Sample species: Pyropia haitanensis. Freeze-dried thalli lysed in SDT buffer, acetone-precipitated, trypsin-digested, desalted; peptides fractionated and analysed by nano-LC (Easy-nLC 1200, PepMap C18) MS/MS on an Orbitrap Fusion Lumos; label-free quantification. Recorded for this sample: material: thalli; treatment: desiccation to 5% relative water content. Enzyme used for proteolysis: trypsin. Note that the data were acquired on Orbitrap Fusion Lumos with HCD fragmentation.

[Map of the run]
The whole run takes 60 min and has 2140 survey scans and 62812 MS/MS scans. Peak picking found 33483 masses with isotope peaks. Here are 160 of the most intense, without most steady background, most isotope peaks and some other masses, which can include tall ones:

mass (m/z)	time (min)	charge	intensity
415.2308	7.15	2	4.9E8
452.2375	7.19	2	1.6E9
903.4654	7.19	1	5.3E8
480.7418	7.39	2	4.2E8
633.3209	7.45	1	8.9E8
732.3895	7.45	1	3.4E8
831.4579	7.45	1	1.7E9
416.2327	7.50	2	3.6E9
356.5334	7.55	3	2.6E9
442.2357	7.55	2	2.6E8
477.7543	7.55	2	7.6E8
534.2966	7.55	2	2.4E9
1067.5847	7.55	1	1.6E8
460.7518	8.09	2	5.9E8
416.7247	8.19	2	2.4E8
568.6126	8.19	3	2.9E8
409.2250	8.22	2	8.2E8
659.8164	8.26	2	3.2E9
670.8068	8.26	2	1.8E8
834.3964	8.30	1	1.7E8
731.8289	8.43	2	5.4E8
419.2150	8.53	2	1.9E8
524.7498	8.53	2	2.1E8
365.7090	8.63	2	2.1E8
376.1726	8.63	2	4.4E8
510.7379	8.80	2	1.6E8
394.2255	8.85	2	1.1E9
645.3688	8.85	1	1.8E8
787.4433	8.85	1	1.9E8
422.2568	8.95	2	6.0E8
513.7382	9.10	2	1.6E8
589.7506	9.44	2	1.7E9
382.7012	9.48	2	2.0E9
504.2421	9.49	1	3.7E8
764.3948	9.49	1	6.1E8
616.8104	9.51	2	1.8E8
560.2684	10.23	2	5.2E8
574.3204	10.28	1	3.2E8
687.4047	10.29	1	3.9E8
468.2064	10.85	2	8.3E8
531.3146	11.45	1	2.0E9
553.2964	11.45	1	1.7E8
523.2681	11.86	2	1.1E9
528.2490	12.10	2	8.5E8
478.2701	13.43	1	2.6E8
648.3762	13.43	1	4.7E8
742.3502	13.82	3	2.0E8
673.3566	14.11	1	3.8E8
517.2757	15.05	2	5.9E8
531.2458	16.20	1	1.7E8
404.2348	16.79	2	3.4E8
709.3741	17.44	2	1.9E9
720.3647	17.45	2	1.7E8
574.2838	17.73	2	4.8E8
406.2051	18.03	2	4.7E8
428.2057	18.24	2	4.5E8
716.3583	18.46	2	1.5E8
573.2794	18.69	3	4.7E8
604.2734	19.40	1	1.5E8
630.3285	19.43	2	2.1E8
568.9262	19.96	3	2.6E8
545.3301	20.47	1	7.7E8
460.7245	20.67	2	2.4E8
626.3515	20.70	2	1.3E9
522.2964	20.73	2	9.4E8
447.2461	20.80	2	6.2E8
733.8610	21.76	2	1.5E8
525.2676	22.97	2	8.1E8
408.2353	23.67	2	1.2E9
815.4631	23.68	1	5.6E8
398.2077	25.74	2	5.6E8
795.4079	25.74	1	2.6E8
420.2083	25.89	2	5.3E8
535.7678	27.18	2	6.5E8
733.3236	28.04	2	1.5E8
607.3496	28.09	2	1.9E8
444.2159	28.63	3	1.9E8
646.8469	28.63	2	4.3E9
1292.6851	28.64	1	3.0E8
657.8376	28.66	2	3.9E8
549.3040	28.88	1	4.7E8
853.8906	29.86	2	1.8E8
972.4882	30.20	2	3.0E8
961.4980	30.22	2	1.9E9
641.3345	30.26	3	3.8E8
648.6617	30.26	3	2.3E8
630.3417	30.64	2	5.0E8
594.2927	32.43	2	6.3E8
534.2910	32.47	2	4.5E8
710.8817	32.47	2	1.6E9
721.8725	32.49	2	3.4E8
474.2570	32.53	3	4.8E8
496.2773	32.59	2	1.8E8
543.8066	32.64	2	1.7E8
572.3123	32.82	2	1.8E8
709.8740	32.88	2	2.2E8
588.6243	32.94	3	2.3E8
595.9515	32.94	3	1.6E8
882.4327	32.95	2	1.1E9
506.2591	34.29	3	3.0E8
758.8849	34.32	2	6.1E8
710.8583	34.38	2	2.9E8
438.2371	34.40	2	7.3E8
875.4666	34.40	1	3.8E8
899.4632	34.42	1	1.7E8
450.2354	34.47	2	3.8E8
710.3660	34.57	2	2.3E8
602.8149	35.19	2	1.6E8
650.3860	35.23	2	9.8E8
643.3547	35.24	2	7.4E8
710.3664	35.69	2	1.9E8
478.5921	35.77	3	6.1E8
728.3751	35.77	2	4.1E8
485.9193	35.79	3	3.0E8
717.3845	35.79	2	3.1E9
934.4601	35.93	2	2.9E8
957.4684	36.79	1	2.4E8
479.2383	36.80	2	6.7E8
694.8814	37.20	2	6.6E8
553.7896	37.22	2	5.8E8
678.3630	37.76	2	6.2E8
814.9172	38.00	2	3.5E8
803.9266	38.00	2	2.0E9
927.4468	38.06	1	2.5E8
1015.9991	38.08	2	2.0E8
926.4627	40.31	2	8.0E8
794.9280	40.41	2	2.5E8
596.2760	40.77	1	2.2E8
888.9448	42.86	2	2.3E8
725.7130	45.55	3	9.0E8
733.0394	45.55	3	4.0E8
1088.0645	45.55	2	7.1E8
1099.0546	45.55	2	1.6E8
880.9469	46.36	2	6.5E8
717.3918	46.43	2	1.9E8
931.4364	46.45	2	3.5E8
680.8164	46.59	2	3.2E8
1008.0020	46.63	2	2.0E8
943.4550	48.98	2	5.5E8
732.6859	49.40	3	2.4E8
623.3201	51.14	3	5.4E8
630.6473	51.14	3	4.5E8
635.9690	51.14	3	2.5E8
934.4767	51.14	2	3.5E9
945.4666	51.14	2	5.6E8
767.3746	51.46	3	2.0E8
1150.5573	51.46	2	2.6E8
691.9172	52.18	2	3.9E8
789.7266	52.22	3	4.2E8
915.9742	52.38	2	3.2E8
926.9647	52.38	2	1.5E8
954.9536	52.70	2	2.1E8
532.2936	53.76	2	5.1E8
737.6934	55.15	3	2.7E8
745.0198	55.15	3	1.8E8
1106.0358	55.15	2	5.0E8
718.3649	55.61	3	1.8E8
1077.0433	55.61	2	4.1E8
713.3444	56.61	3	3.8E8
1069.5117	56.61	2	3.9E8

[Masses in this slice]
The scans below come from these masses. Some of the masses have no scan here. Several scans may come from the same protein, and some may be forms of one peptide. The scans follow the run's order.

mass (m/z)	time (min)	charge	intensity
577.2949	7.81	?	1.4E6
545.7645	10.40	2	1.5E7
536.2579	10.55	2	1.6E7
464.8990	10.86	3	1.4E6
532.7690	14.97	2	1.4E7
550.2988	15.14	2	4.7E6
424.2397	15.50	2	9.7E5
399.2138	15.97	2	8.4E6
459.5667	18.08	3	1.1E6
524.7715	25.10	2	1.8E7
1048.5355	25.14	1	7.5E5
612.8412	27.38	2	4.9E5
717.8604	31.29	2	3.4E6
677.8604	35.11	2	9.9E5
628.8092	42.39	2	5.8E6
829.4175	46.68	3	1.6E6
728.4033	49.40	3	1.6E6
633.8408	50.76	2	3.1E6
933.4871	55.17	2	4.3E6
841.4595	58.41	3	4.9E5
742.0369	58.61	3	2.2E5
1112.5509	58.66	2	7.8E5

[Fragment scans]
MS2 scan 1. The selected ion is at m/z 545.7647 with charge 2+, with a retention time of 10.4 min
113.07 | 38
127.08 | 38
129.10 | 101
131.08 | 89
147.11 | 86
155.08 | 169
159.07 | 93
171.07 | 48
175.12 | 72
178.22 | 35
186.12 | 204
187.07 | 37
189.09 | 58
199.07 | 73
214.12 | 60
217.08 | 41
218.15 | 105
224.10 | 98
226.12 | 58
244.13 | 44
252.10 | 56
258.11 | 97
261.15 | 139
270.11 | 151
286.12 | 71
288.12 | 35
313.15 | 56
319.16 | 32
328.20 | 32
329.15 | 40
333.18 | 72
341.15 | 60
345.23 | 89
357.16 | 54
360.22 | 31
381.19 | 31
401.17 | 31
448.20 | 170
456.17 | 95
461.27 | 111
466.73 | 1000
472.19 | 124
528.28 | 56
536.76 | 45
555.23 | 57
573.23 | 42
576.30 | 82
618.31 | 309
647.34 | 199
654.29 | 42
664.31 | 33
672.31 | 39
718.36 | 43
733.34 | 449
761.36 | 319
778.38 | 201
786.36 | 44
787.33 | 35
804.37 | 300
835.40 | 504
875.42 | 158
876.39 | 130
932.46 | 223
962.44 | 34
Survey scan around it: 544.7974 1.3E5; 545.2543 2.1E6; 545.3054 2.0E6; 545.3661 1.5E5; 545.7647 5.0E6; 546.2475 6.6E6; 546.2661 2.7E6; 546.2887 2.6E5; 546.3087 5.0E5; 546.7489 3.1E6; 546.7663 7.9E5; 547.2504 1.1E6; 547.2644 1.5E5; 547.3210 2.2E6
First choice: GTPGMADTVNK - 99%
Assignments: 147.11: y1 +K, 261.15: y2 +N, 360.22: y3 +V, 461.27: y4 +T, 576.30: y5 +D, 647.34: y6 +A, 778.38: y7 +M, 835.40: y8 +G, 932.46: y9 +P, 466.73: y9++, 159.07: b2 +GT, 313.15: b4 +PG, 129.10: y1-H2O, 244.13: y2-NH3, 761.36: y7-NH3, 381.19: y7-NH3++, 131.08: a2, 536.76: parent-H2O++, 127.08: internal-PG-CO, 155.08: internal-PG, 186.12: internal-VN-CO, 187.07: internal-AD, 189.09: internal-DT-CO, 199.07: internal-DT-H2O, 214.12: internal-VN, 217.08: internal-DT, 286.12: internal-PGM, 357.16: internal-PGMA, 472.19: internal-PGMAD, 573.23: internal-PGMADT

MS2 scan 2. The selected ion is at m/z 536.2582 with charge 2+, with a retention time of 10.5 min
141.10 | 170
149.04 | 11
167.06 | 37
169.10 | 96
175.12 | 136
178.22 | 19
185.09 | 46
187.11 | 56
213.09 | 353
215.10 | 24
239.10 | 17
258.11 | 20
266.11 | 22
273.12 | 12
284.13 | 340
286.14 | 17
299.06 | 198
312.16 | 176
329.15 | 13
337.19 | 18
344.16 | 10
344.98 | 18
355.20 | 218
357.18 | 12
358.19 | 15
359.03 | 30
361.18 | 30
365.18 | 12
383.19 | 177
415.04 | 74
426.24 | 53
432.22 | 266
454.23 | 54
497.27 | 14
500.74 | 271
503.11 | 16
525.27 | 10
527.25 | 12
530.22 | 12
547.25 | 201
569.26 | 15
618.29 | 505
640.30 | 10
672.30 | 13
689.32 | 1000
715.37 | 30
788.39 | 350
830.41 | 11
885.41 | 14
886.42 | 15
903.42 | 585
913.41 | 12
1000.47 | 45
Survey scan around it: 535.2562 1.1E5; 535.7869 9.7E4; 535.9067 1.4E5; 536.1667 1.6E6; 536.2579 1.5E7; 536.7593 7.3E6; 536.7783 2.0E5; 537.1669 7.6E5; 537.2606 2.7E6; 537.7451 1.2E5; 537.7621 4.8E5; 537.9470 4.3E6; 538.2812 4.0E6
First choice: APDVAADAAN[Deamidated]R - 99%
Assignments: 175.12: y1 +R, 361.18: y3 +AN[Deamidated], 432.22: y4 +A, 547.25: y5 +D, 618.29: y6 +A, 689.32: y7 +A, 788.39: y8 +V, 903.42: y9 +D, 1000.47: y10 +P, 500.74: y10++, 169.10: b2 +AP, 284.13: b3 +D, 383.19: b4 +V, 454.23: b5 +A, 525.27: b6 +A, 640.30: b7 +D, 273.12: y2-NH3, 344.16: y3-NH3, 530.22: y5-NH3, 672.30: y7-NH3, 885.41: y9-H2O, 266.11: b3-H2O, 365.18: b4-H2O, 141.10: a2, 355.20: a4, 426.24: a5, 497.27: a6, 527.25: parent-H2O++, 185.09: internal-PD-CO, 187.11: internal-DV-CO, 213.09: internal-PD, 215.10: internal-DV, 258.11: internal-AAD, 286.14: internal-DVA, 312.16: internal-PDV, 357.18: internal-DVAA, 569.26: internal-PDVAAD, 886.42: y9-H2O iso1

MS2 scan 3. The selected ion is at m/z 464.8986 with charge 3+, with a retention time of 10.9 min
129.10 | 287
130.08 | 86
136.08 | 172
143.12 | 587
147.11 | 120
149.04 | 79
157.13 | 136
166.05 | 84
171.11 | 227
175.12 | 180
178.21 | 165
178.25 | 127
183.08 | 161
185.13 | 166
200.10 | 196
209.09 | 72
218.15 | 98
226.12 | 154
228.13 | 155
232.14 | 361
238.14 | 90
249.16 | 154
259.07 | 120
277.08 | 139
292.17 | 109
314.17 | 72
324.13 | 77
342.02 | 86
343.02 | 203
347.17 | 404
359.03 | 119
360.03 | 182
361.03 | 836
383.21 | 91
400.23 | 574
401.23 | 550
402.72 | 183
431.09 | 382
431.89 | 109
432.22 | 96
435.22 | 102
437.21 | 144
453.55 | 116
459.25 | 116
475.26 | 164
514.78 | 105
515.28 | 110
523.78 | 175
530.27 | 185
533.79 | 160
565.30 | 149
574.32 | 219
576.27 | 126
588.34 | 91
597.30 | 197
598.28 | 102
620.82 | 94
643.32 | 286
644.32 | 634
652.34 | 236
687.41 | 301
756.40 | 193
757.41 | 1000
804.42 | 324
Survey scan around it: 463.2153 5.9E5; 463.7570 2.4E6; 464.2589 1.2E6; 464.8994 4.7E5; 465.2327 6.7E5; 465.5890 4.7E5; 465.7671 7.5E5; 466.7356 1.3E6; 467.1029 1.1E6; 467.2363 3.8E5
First choice: AQM[Oxidation]ELSEIKN[Deamidated]GR - 99%
Assignments: 175.12: y1 +R, 232.14: y2 +G, 347.17: y3 +N[Deamidated], 475.26: y4 +K, 238.14: y4++, 588.34: y5 +I, 804.42: y7 +SE, 402.72: y7++, 459.25: y8++ +L, 523.78: y9++ +E, 597.30: y10++ +M[Oxidation], 200.10: b2 +AQ, 514.78: y9-H2O++, 183.08: b2-NH3, 515.28: y9-H2O++ iso1

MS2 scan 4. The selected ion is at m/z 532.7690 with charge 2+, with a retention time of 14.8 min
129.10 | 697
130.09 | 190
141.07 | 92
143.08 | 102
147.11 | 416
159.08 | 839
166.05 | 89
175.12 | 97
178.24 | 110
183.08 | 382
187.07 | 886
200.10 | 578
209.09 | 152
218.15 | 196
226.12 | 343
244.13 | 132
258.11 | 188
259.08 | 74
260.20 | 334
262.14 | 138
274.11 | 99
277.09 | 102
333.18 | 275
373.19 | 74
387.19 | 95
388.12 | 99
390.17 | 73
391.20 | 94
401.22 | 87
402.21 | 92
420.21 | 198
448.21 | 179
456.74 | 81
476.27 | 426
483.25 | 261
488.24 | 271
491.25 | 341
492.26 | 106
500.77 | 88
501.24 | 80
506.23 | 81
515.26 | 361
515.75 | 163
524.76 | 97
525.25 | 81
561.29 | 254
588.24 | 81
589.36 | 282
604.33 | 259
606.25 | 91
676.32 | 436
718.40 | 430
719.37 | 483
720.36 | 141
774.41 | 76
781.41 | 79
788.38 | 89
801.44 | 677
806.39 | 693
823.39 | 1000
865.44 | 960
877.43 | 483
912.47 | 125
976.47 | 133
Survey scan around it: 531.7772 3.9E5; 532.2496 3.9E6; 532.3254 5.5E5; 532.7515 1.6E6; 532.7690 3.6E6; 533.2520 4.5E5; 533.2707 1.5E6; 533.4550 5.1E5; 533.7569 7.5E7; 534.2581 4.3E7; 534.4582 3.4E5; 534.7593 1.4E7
Relative to scan 3, this peptide measures about 328.15 Da lighter. Recurring here: that scan's b2. Moved by the same mass: that scan's y4 to 147.11 (y1 here), y5 to 260.20 (y2 here).
First choice: AQM[Oxidation]ELSEIK - 99%
Assignments: 147.11: y1 +K, 260.20: y2 +I, 589.36: y5 +LSE, 718.40: y6 +E, 865.44: y7 +M[Oxidation], 200.10: b2 +AQ, 129.10: y1-H2O, 130.09: y1-NH3, 801.44: y7-CH4SO, 976.47: y8-NH3, 488.24: y8-H2O++, 183.08: b2-NH3, 500.77: parent-CH4SO++, 390.17: internal-M[Oxidation]EL

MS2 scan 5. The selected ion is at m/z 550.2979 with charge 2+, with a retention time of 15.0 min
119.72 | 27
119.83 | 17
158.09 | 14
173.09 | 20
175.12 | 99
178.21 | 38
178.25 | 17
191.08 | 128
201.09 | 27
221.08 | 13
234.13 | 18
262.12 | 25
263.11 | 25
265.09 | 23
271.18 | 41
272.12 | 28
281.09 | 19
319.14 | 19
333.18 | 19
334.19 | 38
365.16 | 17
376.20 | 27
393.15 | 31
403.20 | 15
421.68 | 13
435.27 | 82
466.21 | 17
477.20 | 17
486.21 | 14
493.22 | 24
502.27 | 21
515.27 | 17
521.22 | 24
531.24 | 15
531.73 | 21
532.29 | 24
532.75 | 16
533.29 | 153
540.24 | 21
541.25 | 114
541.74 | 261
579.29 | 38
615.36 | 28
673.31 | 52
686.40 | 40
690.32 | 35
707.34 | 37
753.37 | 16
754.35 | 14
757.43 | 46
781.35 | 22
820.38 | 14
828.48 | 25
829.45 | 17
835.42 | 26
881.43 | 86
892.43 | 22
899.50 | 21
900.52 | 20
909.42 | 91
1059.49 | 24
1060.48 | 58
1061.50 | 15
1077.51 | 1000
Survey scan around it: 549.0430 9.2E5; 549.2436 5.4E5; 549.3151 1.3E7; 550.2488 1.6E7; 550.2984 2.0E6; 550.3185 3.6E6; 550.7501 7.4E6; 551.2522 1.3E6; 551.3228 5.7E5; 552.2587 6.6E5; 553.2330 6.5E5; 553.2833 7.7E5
First choice: AEAAAALVNNR - 90%
Assignments: 175.12: y1 +R, 403.20: y3 +NN, 502.27: y4 +V, 615.36: y5 +L, 686.40: y6 +A, 757.43: y7 +A, 828.48: y8 +A, 899.50: y9 +A, 201.09: b2 +AE, 272.12: b3 +A, 158.09: y1-NH3, 173.09: a2

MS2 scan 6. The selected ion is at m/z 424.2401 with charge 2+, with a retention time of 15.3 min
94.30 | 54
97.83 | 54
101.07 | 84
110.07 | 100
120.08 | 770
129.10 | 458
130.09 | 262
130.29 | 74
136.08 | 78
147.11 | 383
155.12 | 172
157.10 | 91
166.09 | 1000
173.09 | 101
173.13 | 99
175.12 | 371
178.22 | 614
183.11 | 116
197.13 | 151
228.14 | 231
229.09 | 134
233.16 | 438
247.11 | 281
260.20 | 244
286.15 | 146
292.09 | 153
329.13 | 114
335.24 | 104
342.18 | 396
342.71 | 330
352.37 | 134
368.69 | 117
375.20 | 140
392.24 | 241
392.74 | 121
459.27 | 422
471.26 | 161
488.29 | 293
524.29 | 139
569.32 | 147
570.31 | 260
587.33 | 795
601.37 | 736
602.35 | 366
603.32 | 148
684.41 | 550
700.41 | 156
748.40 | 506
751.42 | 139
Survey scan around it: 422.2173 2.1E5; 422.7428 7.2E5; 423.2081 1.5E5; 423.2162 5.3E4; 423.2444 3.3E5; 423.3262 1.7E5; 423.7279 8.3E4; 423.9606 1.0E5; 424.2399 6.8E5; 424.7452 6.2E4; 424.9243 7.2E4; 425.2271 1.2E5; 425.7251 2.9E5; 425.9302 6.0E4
First choice: VM[Oxidation]LNNLK - 90%
Assignments: 147.11: y1 +K, 260.20: y2 +L, 488.29: y4 +NN, 601.37: y5 +L, 748.40: y6 +M[Oxidation], 247.11: b2 +VM[Oxidation], 129.10: y1-H2O, 130.09: y1-NH3, 471.26: y4-NH3, 684.41: y6-CH4SO, 183.11: b2-CH4SO, 342.18: b3-H2O

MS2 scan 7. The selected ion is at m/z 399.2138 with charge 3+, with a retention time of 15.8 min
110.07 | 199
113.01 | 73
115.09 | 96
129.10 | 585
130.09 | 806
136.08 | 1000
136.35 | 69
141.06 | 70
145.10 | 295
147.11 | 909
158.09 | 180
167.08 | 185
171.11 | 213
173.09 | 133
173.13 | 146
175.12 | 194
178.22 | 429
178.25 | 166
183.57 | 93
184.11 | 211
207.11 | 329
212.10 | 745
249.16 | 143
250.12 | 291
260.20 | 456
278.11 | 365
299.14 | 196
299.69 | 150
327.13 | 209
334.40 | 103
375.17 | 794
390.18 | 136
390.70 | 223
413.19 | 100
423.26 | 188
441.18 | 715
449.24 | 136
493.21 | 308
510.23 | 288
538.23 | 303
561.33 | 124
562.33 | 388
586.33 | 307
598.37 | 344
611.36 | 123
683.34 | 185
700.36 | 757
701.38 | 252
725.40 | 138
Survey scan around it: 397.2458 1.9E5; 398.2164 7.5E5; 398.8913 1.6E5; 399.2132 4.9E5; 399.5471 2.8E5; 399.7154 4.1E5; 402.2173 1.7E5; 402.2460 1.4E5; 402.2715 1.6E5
First choice: unidentified

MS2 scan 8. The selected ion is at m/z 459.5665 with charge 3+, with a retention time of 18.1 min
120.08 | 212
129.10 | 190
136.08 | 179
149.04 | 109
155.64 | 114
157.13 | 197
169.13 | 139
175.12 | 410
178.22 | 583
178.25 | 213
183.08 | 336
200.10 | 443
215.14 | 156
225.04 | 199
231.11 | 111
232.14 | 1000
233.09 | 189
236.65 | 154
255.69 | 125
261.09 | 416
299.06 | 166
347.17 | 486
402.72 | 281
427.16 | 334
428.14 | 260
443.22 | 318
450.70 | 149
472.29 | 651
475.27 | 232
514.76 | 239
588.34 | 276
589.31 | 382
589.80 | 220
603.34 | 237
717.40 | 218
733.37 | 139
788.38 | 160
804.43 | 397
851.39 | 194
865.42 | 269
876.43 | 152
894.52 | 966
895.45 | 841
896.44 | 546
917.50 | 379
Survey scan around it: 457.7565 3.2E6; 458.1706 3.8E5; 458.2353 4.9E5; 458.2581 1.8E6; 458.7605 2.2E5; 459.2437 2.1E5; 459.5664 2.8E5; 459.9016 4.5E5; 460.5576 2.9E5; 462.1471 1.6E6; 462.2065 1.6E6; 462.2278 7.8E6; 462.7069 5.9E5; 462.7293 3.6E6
Against scan 3, this peptide measures about 16.00 Da lighter. The peaks in common include that scan's b2, y1, y2, y3, y4, y5, y7 and y7++.
First choice: AQMELSEIKN[Deamidated]GR - 99%
Assignments: 175.12: y1 +R, 232.14: y2 +G, 347.17: y3 +N[Deamidated], 475.27: y4 +K, 588.34: y5 +I, 717.40: y6 +E, 804.43: y7 +S, 402.72: y7++, 917.50: y8 +L, 200.10: b2 +AQ, 183.08: b2-NH3

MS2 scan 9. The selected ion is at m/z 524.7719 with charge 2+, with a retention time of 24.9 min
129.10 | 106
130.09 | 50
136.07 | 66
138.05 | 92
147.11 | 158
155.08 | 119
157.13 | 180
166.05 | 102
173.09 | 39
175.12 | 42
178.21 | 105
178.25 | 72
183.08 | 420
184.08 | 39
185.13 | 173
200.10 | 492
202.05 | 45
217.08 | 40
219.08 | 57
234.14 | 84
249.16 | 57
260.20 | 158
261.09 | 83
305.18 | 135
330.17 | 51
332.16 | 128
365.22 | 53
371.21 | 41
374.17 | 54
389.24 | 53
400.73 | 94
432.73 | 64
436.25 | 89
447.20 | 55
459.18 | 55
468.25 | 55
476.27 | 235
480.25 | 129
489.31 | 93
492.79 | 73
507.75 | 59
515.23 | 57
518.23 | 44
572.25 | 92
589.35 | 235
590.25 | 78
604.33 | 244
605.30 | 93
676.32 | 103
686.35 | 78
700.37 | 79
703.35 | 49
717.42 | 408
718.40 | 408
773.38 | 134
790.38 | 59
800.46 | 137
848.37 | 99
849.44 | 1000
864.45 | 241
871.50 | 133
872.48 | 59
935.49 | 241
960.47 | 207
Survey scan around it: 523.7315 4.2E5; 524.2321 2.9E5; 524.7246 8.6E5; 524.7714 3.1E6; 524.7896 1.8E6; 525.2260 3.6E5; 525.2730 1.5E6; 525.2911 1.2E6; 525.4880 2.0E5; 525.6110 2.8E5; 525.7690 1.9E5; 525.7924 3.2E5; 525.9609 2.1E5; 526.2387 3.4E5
Against scan 4, this peptide measures about 15.99 Da lighter. The peaks in common include that scan's b2, y1, y2, y5 and y6. Shifted by that mass: scan 4's y7 to 849.44.
First choice: AQMELSEIK - 99%
Assignments: 147.11: y1 +K, 260.20: y2 +I, 389.24: y3 +E, 476.27: y4 +S, 589.35: y5 +L, 718.40: y6 +E, 849.44: y7 +M, 200.10: b2 +AQ, 129.10: y1-H2O, 130.09: y1-NH3, 960.47: y8-NH3, 480.25: y8-H2O++, 183.08: b2-NH3, 217.08: internal-SE, 261.09: internal-ME, 374.17: internal-MEL, 184.08: b2-NH3 iso1
Further peaks fit a co-eluting peptide: IAM[Oxidation]LDAIASK [z=2] - 185.13: b2, 234.14: y2, 305.18: y3, 332.16: b3, 489.31: y5, 604.33: y6, 717.42: y7, 864.45: y8, 935.49: y9

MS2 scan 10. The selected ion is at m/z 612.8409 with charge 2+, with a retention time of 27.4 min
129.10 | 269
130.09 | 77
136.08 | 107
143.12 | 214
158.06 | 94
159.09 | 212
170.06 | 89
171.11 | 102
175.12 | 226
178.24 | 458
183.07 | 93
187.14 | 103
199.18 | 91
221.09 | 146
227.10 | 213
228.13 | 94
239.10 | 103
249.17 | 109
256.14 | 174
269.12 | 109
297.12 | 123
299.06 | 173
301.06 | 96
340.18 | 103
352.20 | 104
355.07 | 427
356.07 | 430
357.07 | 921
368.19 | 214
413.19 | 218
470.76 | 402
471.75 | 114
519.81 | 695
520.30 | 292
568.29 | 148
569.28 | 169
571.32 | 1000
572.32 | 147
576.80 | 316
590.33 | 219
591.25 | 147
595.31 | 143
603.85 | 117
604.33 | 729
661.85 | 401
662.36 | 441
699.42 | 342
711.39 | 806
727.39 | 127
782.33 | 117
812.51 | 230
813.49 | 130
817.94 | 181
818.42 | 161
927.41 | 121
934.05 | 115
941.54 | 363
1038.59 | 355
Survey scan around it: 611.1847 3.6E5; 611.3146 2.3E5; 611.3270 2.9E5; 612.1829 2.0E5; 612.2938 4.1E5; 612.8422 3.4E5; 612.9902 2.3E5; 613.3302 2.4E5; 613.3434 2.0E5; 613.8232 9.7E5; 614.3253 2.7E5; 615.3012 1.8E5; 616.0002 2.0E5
First choice: WPEIKPTTPR - 99%
Assignments: 175.12: y1 +R, 571.32: y5, 699.42: y6 +K, 812.51: y7 +I, 941.54: y8 +E, 1038.59: y9 +P, 519.81: y9++, 413.19: b3 +WPE, 256.14: a2, 603.85: parent-H2O++, 604.33: parent-NH3++, 159.09: imm. W

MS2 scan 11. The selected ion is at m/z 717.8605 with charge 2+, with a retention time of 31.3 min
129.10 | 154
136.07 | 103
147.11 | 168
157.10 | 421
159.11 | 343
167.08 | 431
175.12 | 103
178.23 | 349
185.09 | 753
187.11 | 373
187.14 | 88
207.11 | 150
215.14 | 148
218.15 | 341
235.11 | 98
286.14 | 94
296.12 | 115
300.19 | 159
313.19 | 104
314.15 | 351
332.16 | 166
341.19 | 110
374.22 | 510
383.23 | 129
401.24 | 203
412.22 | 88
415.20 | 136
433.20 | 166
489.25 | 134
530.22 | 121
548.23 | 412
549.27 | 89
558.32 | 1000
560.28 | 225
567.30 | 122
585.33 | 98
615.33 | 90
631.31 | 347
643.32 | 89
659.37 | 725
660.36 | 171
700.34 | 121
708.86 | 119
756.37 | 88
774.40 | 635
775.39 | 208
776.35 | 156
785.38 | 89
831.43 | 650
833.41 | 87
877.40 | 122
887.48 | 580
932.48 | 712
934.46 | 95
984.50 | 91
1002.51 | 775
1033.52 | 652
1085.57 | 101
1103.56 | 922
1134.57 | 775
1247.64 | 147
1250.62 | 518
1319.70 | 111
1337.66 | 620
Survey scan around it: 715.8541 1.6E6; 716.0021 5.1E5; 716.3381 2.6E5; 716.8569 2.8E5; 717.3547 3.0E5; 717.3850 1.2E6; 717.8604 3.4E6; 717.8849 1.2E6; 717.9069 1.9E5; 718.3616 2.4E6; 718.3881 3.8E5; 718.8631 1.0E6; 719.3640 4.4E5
First choice: not identified

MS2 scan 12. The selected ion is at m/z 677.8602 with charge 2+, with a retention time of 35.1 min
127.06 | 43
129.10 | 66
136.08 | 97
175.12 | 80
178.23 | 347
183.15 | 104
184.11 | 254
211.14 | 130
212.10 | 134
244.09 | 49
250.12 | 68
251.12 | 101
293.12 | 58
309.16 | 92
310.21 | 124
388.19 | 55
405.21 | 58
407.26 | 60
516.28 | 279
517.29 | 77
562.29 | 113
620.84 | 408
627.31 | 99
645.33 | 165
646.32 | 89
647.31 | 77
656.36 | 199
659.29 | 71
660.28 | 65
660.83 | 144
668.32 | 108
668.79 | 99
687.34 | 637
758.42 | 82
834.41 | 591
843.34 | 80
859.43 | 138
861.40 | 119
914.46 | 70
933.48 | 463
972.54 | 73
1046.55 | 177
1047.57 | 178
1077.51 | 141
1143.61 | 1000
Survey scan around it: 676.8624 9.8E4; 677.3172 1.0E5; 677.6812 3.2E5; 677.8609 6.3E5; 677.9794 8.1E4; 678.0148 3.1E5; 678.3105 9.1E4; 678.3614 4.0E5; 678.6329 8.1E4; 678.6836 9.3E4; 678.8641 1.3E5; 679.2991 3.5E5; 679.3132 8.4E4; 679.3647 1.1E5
First choice: NPPLVFPGETQR - 99%
Assignments: 175.12: y1 +R, 687.34: y6, 834.41: y7 +F, 933.48: y8 +V, 1143.61: y10 +PL, 620.84: y11++ +P, 212.10: b2 +NP, 309.16: b3 +P, 405.21: b4-NH3, 184.11: a2, 183.15: internal-PL-CO, 211.14: internal-PL, 310.21: internal-PLV

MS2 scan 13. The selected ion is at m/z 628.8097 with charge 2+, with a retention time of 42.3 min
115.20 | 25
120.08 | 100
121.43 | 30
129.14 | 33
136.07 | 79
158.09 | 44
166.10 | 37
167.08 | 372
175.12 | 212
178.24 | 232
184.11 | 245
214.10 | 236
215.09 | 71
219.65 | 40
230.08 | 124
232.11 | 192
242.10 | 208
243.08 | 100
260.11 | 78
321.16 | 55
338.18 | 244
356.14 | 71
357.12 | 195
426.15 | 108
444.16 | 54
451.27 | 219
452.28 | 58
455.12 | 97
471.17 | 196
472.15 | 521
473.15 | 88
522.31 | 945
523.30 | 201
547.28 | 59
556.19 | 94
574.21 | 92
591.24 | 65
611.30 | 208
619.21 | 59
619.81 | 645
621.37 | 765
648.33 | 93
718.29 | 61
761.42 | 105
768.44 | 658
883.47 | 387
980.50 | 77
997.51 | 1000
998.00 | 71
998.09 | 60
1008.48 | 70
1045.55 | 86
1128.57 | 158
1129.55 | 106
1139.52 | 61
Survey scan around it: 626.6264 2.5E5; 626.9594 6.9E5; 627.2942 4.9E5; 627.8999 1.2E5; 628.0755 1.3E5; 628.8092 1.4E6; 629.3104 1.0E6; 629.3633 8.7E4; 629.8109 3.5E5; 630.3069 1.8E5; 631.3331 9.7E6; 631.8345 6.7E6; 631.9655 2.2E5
First choice: QMNDFVALYR - 99%
Assignments: 175.12: y1 +R, 338.18: y2 +Y, 451.27: y3 +L, 522.31: y4 +A, 621.37: y5 +V, 768.44: y6 +F, 883.47: y7 +D, 997.51: y8 +N, 260.11: b2 +QM, 321.16: y2-NH3, 980.50: y8-NH3, 242.10: b2-H2O, 243.08: b2-NH3, 356.14: b3-H2O, 357.12: b3-NH3, 471.17: b4-H2O, 472.15: b4-NH3, 718.29: b6-NH3, 232.11: a2, 619.81: parent-H2O++, 230.08: internal-ND, 120.08: imm. F, 136.07: imm. Y

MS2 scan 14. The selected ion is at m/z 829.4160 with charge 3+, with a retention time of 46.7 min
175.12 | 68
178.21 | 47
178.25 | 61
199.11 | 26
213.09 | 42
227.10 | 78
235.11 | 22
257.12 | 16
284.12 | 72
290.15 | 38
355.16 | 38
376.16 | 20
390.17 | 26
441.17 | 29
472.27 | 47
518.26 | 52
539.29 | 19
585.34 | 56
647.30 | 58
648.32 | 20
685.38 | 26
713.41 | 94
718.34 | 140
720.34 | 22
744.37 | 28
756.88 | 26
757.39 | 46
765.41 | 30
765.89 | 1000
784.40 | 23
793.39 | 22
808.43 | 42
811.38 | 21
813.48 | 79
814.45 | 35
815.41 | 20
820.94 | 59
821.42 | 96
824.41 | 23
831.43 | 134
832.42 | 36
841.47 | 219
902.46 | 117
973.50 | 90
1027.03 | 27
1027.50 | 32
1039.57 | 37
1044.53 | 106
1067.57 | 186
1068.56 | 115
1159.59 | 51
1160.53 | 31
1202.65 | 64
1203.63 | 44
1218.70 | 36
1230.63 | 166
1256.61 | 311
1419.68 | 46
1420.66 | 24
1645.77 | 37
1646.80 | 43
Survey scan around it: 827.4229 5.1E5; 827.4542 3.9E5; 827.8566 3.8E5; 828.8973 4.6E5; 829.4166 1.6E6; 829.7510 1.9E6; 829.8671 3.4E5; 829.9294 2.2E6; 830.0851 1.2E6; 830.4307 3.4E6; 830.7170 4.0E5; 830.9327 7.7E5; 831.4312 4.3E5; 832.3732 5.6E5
First choice: RFPALQQPEYPDAAALAEVEDR - 99%
Assignments: 175.12: y1 +R, 290.15: y2 +D, 518.26: y4 +VE, 647.30: y5 +E, 718.34: y6 +A, 831.43: y7 +L, 902.46: y8 +A, 973.50: y9 +A, 1044.53: y10 +A, 1256.61: y12 +PD, 1419.68: y13 +Y, 1645.77: y15 +PE, 472.27: b4, 585.34: b5 +L, 713.41: b6 +Q, 841.47: b7 +Q, 1067.57: b9 +PE, 1230.63: b10 +Y, 757.39: b13++ +PDA, 1027.50: y10-NH3, 1039.57: a9, 199.11: internal-PE-CO, 213.09: internal-PD, 227.10: internal-PE, 257.12: internal-QQ, 284.12: internal-PDA, 390.17: internal-PEY

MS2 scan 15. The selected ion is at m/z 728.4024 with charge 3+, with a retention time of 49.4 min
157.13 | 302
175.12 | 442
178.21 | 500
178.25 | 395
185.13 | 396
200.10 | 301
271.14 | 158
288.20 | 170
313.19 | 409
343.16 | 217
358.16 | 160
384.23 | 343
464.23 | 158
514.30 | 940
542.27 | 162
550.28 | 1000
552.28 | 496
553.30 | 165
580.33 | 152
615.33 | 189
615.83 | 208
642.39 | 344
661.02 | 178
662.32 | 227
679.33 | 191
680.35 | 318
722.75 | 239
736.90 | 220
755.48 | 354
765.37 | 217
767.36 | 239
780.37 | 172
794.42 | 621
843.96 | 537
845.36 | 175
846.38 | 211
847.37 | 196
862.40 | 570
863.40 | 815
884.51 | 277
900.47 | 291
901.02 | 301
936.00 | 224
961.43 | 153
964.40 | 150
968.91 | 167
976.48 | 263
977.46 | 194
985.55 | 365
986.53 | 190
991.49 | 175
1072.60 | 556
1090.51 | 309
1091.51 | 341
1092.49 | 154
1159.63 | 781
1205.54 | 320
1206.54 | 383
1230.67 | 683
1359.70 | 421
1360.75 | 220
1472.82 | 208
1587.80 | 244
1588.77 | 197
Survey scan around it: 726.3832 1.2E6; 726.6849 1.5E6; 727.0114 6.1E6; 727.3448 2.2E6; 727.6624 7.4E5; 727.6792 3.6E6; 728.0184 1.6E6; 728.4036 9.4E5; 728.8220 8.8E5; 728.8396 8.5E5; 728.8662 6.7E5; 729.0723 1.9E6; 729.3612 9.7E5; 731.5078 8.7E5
First choice: IAQALVDLEASSTELKPELR - 99%
Assignments: 175.12: y1 +R, 288.20: y2 +L, 514.30: y4 +PE, 642.39: y5 +K, 755.48: y6 +L, 884.51: y7 +E, 985.55: y8 +T, 1072.60: y9 +S, 1159.63: y10 +S, 580.33: y10++, 1230.67: y11 +A, 615.83: y11++, 1359.70: y12 +E, 680.35: y12++, 1472.82: y13 +L, 736.90: y13++, 1587.80: y14 +D, 794.42: y14++, 843.96: y15++ +V, 936.00: y17++ +AL, 185.13: b2 +IA, 313.19: b3 +Q, 384.23: b4 +A, 157.13: a2, 200.10: internal-AQ, 271.14: internal-AQA, 358.16: internal-DLE

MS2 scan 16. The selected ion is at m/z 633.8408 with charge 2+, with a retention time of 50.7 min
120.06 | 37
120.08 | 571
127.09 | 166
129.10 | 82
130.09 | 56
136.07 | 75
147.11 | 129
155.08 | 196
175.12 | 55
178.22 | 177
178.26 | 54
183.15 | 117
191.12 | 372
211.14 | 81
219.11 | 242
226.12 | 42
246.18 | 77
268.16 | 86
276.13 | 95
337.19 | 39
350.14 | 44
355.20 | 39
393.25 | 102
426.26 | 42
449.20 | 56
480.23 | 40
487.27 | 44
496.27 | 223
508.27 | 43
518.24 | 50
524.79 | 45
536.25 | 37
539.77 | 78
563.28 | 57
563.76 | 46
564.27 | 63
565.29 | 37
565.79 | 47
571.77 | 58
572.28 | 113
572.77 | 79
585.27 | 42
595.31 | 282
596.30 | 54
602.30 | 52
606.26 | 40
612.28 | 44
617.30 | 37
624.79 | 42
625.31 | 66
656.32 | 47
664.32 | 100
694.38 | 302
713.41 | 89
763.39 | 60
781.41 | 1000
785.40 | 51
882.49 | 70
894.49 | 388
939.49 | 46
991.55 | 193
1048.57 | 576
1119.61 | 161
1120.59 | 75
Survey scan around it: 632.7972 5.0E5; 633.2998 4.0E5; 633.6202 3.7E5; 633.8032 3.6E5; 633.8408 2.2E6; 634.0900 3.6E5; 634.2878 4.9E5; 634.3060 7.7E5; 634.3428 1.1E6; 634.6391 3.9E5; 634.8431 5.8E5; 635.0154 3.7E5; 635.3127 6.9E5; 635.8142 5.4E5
First choice: FAGPLSVSDFVK - 99%
Assignments: 147.11: y1 +K, 246.18: y2 +V, 393.25: y3 +F, 508.27: y4 +D, 595.31: y5 +S, 694.38: y6 +V, 781.41: y7 +S, 894.49: y8 +L, 991.55: y9 +P, 496.27: y9++, 1048.57: y10 +G, 524.79: y10++, 1119.61: y11 +A, 219.11: b2 +FA, 276.13: b3 +G, 129.10: y1-H2O, 130.09: y1-NH3, 763.39: y7-H2O, 487.27: y9-H2O++, 191.12: a2, 127.09: internal-GP-CO, 155.08: internal-GP, 183.15: internal-PL-CO, 211.14: internal-PL, 226.12: internal-AGP, 268.16: internal-GPL, 350.14: internal-SDF, 355.20: internal-GPLS, 449.20: internal-VSDF, 120.08: imm. F

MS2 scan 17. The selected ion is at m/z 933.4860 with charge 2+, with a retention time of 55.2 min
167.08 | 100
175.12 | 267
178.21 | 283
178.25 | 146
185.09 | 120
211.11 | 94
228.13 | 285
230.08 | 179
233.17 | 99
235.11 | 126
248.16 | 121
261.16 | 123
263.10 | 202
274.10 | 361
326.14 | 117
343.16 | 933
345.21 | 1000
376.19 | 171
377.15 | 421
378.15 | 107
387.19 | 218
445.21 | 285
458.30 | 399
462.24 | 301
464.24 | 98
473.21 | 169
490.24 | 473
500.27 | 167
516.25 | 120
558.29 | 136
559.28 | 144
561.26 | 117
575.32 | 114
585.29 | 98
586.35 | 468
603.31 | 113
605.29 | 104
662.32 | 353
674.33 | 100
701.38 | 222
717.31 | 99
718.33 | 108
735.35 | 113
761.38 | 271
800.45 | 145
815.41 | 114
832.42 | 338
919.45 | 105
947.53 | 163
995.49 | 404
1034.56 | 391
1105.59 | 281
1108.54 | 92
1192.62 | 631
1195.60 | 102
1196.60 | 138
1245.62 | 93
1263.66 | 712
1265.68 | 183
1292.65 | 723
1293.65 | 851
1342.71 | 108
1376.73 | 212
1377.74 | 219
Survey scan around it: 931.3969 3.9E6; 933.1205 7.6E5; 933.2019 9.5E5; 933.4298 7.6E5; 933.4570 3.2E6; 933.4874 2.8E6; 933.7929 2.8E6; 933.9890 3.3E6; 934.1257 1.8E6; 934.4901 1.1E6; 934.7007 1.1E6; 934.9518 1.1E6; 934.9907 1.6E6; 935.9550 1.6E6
First choice: LNDFLASASFVDGALPTK - 99%
Assignments: 248.16: y2 +TK, 345.21: y3 +P, 458.30: y4 +L, 586.35: y6 +GA, 701.38: y7 +D, 800.45: y8 +V, 947.53: y9 +F, 1034.56: y10 +S, 1105.59: y11 +A, 1192.62: y12 +S, 1263.66: y13 +A, 1376.73: y14 +L, 228.13: b2 +LN, 343.16: b3 +D, 603.31: b5 +FL, 761.38: b7 +AS, 832.42: b8 +A, 919.45: b9 +S, 211.11: b2-NH3, 326.14: b3-NH3, 473.21: b4-NH3, 575.32: a5, 230.08: internal-ND, 233.17: internal-FL-CO, 235.11: internal-SF, 261.16: internal-FL, 263.10: internal-DF, 376.19: internal-DFL, 377.15: internal-NDF, 1377.74: y14 iso1

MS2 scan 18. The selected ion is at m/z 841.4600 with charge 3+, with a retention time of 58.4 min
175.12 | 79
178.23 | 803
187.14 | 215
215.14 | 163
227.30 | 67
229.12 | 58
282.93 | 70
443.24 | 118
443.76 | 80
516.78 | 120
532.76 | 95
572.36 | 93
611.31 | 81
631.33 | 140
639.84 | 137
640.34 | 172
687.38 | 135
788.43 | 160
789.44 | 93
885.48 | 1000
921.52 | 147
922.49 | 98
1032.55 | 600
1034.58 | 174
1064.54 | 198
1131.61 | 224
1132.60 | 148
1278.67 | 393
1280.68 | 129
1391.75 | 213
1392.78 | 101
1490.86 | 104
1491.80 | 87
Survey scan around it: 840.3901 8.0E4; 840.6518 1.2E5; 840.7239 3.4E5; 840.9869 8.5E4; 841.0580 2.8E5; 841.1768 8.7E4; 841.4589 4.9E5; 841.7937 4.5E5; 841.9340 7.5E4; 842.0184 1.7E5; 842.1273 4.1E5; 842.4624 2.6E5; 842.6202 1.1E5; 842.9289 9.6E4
First choice: TLTAVHQGLLEDLVFPTDIVGQR - 99%
Assignments: 175.12: y1 +R, 572.36: y5, 687.38: y6 +D, 788.43: y7 +T, 885.48: y8 +P, 443.24: y8++, 1032.55: y9 +F, 516.78: y9++, 1131.61: y10 +V, 215.14: b2 +TL, 921.52: b9, 1034.58: b10 +L, 1278.67: b12 +ED, 639.84: b12++, 1391.75: b13 +L, 631.33: b12-NH3++, 187.14: a2, 229.12: internal-DL, 640.34: b12++ iso1

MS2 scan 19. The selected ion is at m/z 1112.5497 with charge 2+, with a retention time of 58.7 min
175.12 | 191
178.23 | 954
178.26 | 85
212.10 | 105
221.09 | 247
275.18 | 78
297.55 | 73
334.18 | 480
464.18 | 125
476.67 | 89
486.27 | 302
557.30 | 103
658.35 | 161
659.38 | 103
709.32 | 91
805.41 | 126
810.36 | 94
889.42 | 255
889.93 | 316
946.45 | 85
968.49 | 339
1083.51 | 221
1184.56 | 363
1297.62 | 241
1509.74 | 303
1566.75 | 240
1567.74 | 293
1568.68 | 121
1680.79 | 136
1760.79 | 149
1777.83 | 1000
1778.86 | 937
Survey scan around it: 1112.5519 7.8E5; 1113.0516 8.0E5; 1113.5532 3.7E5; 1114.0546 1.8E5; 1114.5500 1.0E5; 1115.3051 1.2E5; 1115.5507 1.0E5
First choice: YGIIPNGPDLTDYFTAPVDR - 99%
Assignments: 175.12: y1 +R, 486.27: y4 +PVD, 557.30: y5 +A, 805.41: y7 +FT, 968.49: y8 +Y, 1083.51: y9 +D, 1184.56: y10 +T, 1297.62: y11 +L, 1509.74: y13 +PD, 1680.79: y15 +NG, 1777.83: y16 +P, 889.42: y16++, 221.09: b2 +YG, 334.18: b3 +I, 658.35: b6 +IPN, 1566.75: b14, 1760.79: y16-NH3, 212.10: internal-PN, 889.93: y16++ iso1, 1567.74: b14 iso1

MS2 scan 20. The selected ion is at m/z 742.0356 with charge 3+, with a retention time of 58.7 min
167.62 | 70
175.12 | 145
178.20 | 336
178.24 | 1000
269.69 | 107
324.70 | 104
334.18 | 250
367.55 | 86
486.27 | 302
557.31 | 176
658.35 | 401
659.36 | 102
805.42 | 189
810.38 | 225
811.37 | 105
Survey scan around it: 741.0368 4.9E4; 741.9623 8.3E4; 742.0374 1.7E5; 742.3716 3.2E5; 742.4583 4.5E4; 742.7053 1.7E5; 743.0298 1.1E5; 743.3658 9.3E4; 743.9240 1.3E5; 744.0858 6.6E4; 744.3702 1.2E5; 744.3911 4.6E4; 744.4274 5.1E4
Same neutral mass as scan 19, in a different charge state and at about the same time. Shared peaks include that scan's b3, b6, y1, y4, y5 and y7.
First choice: YGIIPNGPDLTDYFTAPVDR - 90%
Assignments: 175.12: y1 +R, 486.27: y4 +PVD, 557.31: y5 +A, 805.42: y7 +FT, 334.18: b3 +YGI, 658.35: b6 +IPN

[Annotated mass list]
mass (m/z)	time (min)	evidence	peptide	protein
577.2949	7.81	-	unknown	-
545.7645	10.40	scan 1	GTPGMADTVNK	Uncharacterized protein (A0ACC3BRX8)
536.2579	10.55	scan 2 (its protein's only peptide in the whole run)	APDVAADAAN[Deamidated]R	Uncharacterized protein (A0ACC3CA62) (rests on one peptide)
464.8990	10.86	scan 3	AQM[Oxidation]ELSEIKN[Deamidated]GR	Uncharacterized protein (A0ACC3CIN9)
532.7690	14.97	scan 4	AQM[Oxidation]ELSEIK	Uncharacterized protein (A0ACC3CIN9)
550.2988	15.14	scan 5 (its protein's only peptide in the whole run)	AEAAAALVNNR	Uncharacterized protein (A0ACC3CHK4) (rests on one peptide)
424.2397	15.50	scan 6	VM[Oxidation]LNNLK	Uncharacterized protein (A0ACC3BRX8)
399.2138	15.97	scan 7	unknown	-
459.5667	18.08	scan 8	AQMELSEIKN[Deamidated]GR	Uncharacterized protein (A0ACC3CIN9)
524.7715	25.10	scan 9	AQMELSEIK	Uncharacterized protein (A0ACC3CIN9)
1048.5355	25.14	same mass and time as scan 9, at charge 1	AQMELSEIK	Uncharacterized protein (A0ACC3CIN9)
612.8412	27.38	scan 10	WPEIKPTTPR	Uncharacterized protein (A0ACC3CI72)
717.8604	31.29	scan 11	unknown	-
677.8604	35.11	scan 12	NPPLVFPGETQR	Uncharacterized protein (A0ACC3BP99)
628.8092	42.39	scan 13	QMNDFVALYR	Uncharacterized protein (A0ACC3BRX8)
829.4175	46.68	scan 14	RFPALQQPEYPDAAALAEVEDR	Uncharacterized protein (A0ACC3BP99)
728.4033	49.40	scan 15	IAQALVDLEASSTELKPELR	Uncharacterized protein (A0ACC3BVF8)
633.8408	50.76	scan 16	FAGPLSVSDFVK	Uncharacterized protein (A0ACC3BK11)
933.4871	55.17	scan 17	LNDFLASASFVDGALPTK	Uncharacterized protein (A0ACC3BV07)
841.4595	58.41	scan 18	TLTAVHQGLLEDLVFPTDIVGQR	Uncharacterized protein (A0ACC3BVF8)
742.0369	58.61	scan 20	YGIIPNGPDLTDYFTAPVDR	Uncharacterized protein (A0ACC3BUL4)
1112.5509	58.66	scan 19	YGIIPNGPDLTDYFTAPVDR	Uncharacterized protein (A0ACC3BUL4)

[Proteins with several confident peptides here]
- Scans 1, 6 and 13: 3 peptides of Uncharacterized protein (I4F81_003352, A0ACC3BRX8, Pyropia yezoensis). These scans cover residues 156-162, 170-180 and 184-193 of its 250 residues.
- Scans 3, 4, 8 and 9: 2 peptides of Uncharacterized protein (I4F81_012116, A0ACC3CIN9, Pyropia yezoensis). These scans cover residues 175-186 of its 221 residues.
- Scans 12 and 14: 2 peptides of Uncharacterized protein (I4F81_001923, A0ACC3BP99, Pyropia yezoensis). These scans cover residues 61-82 and 86-97 of its 511 residues.
- Scans 15 and 18: 2 peptides of Uncharacterized protein (I4F81_004305, A0ACC3BVF8, Pyropia yezoensis). These scans cover residues 23-42 and 121-143 of its 227 residues.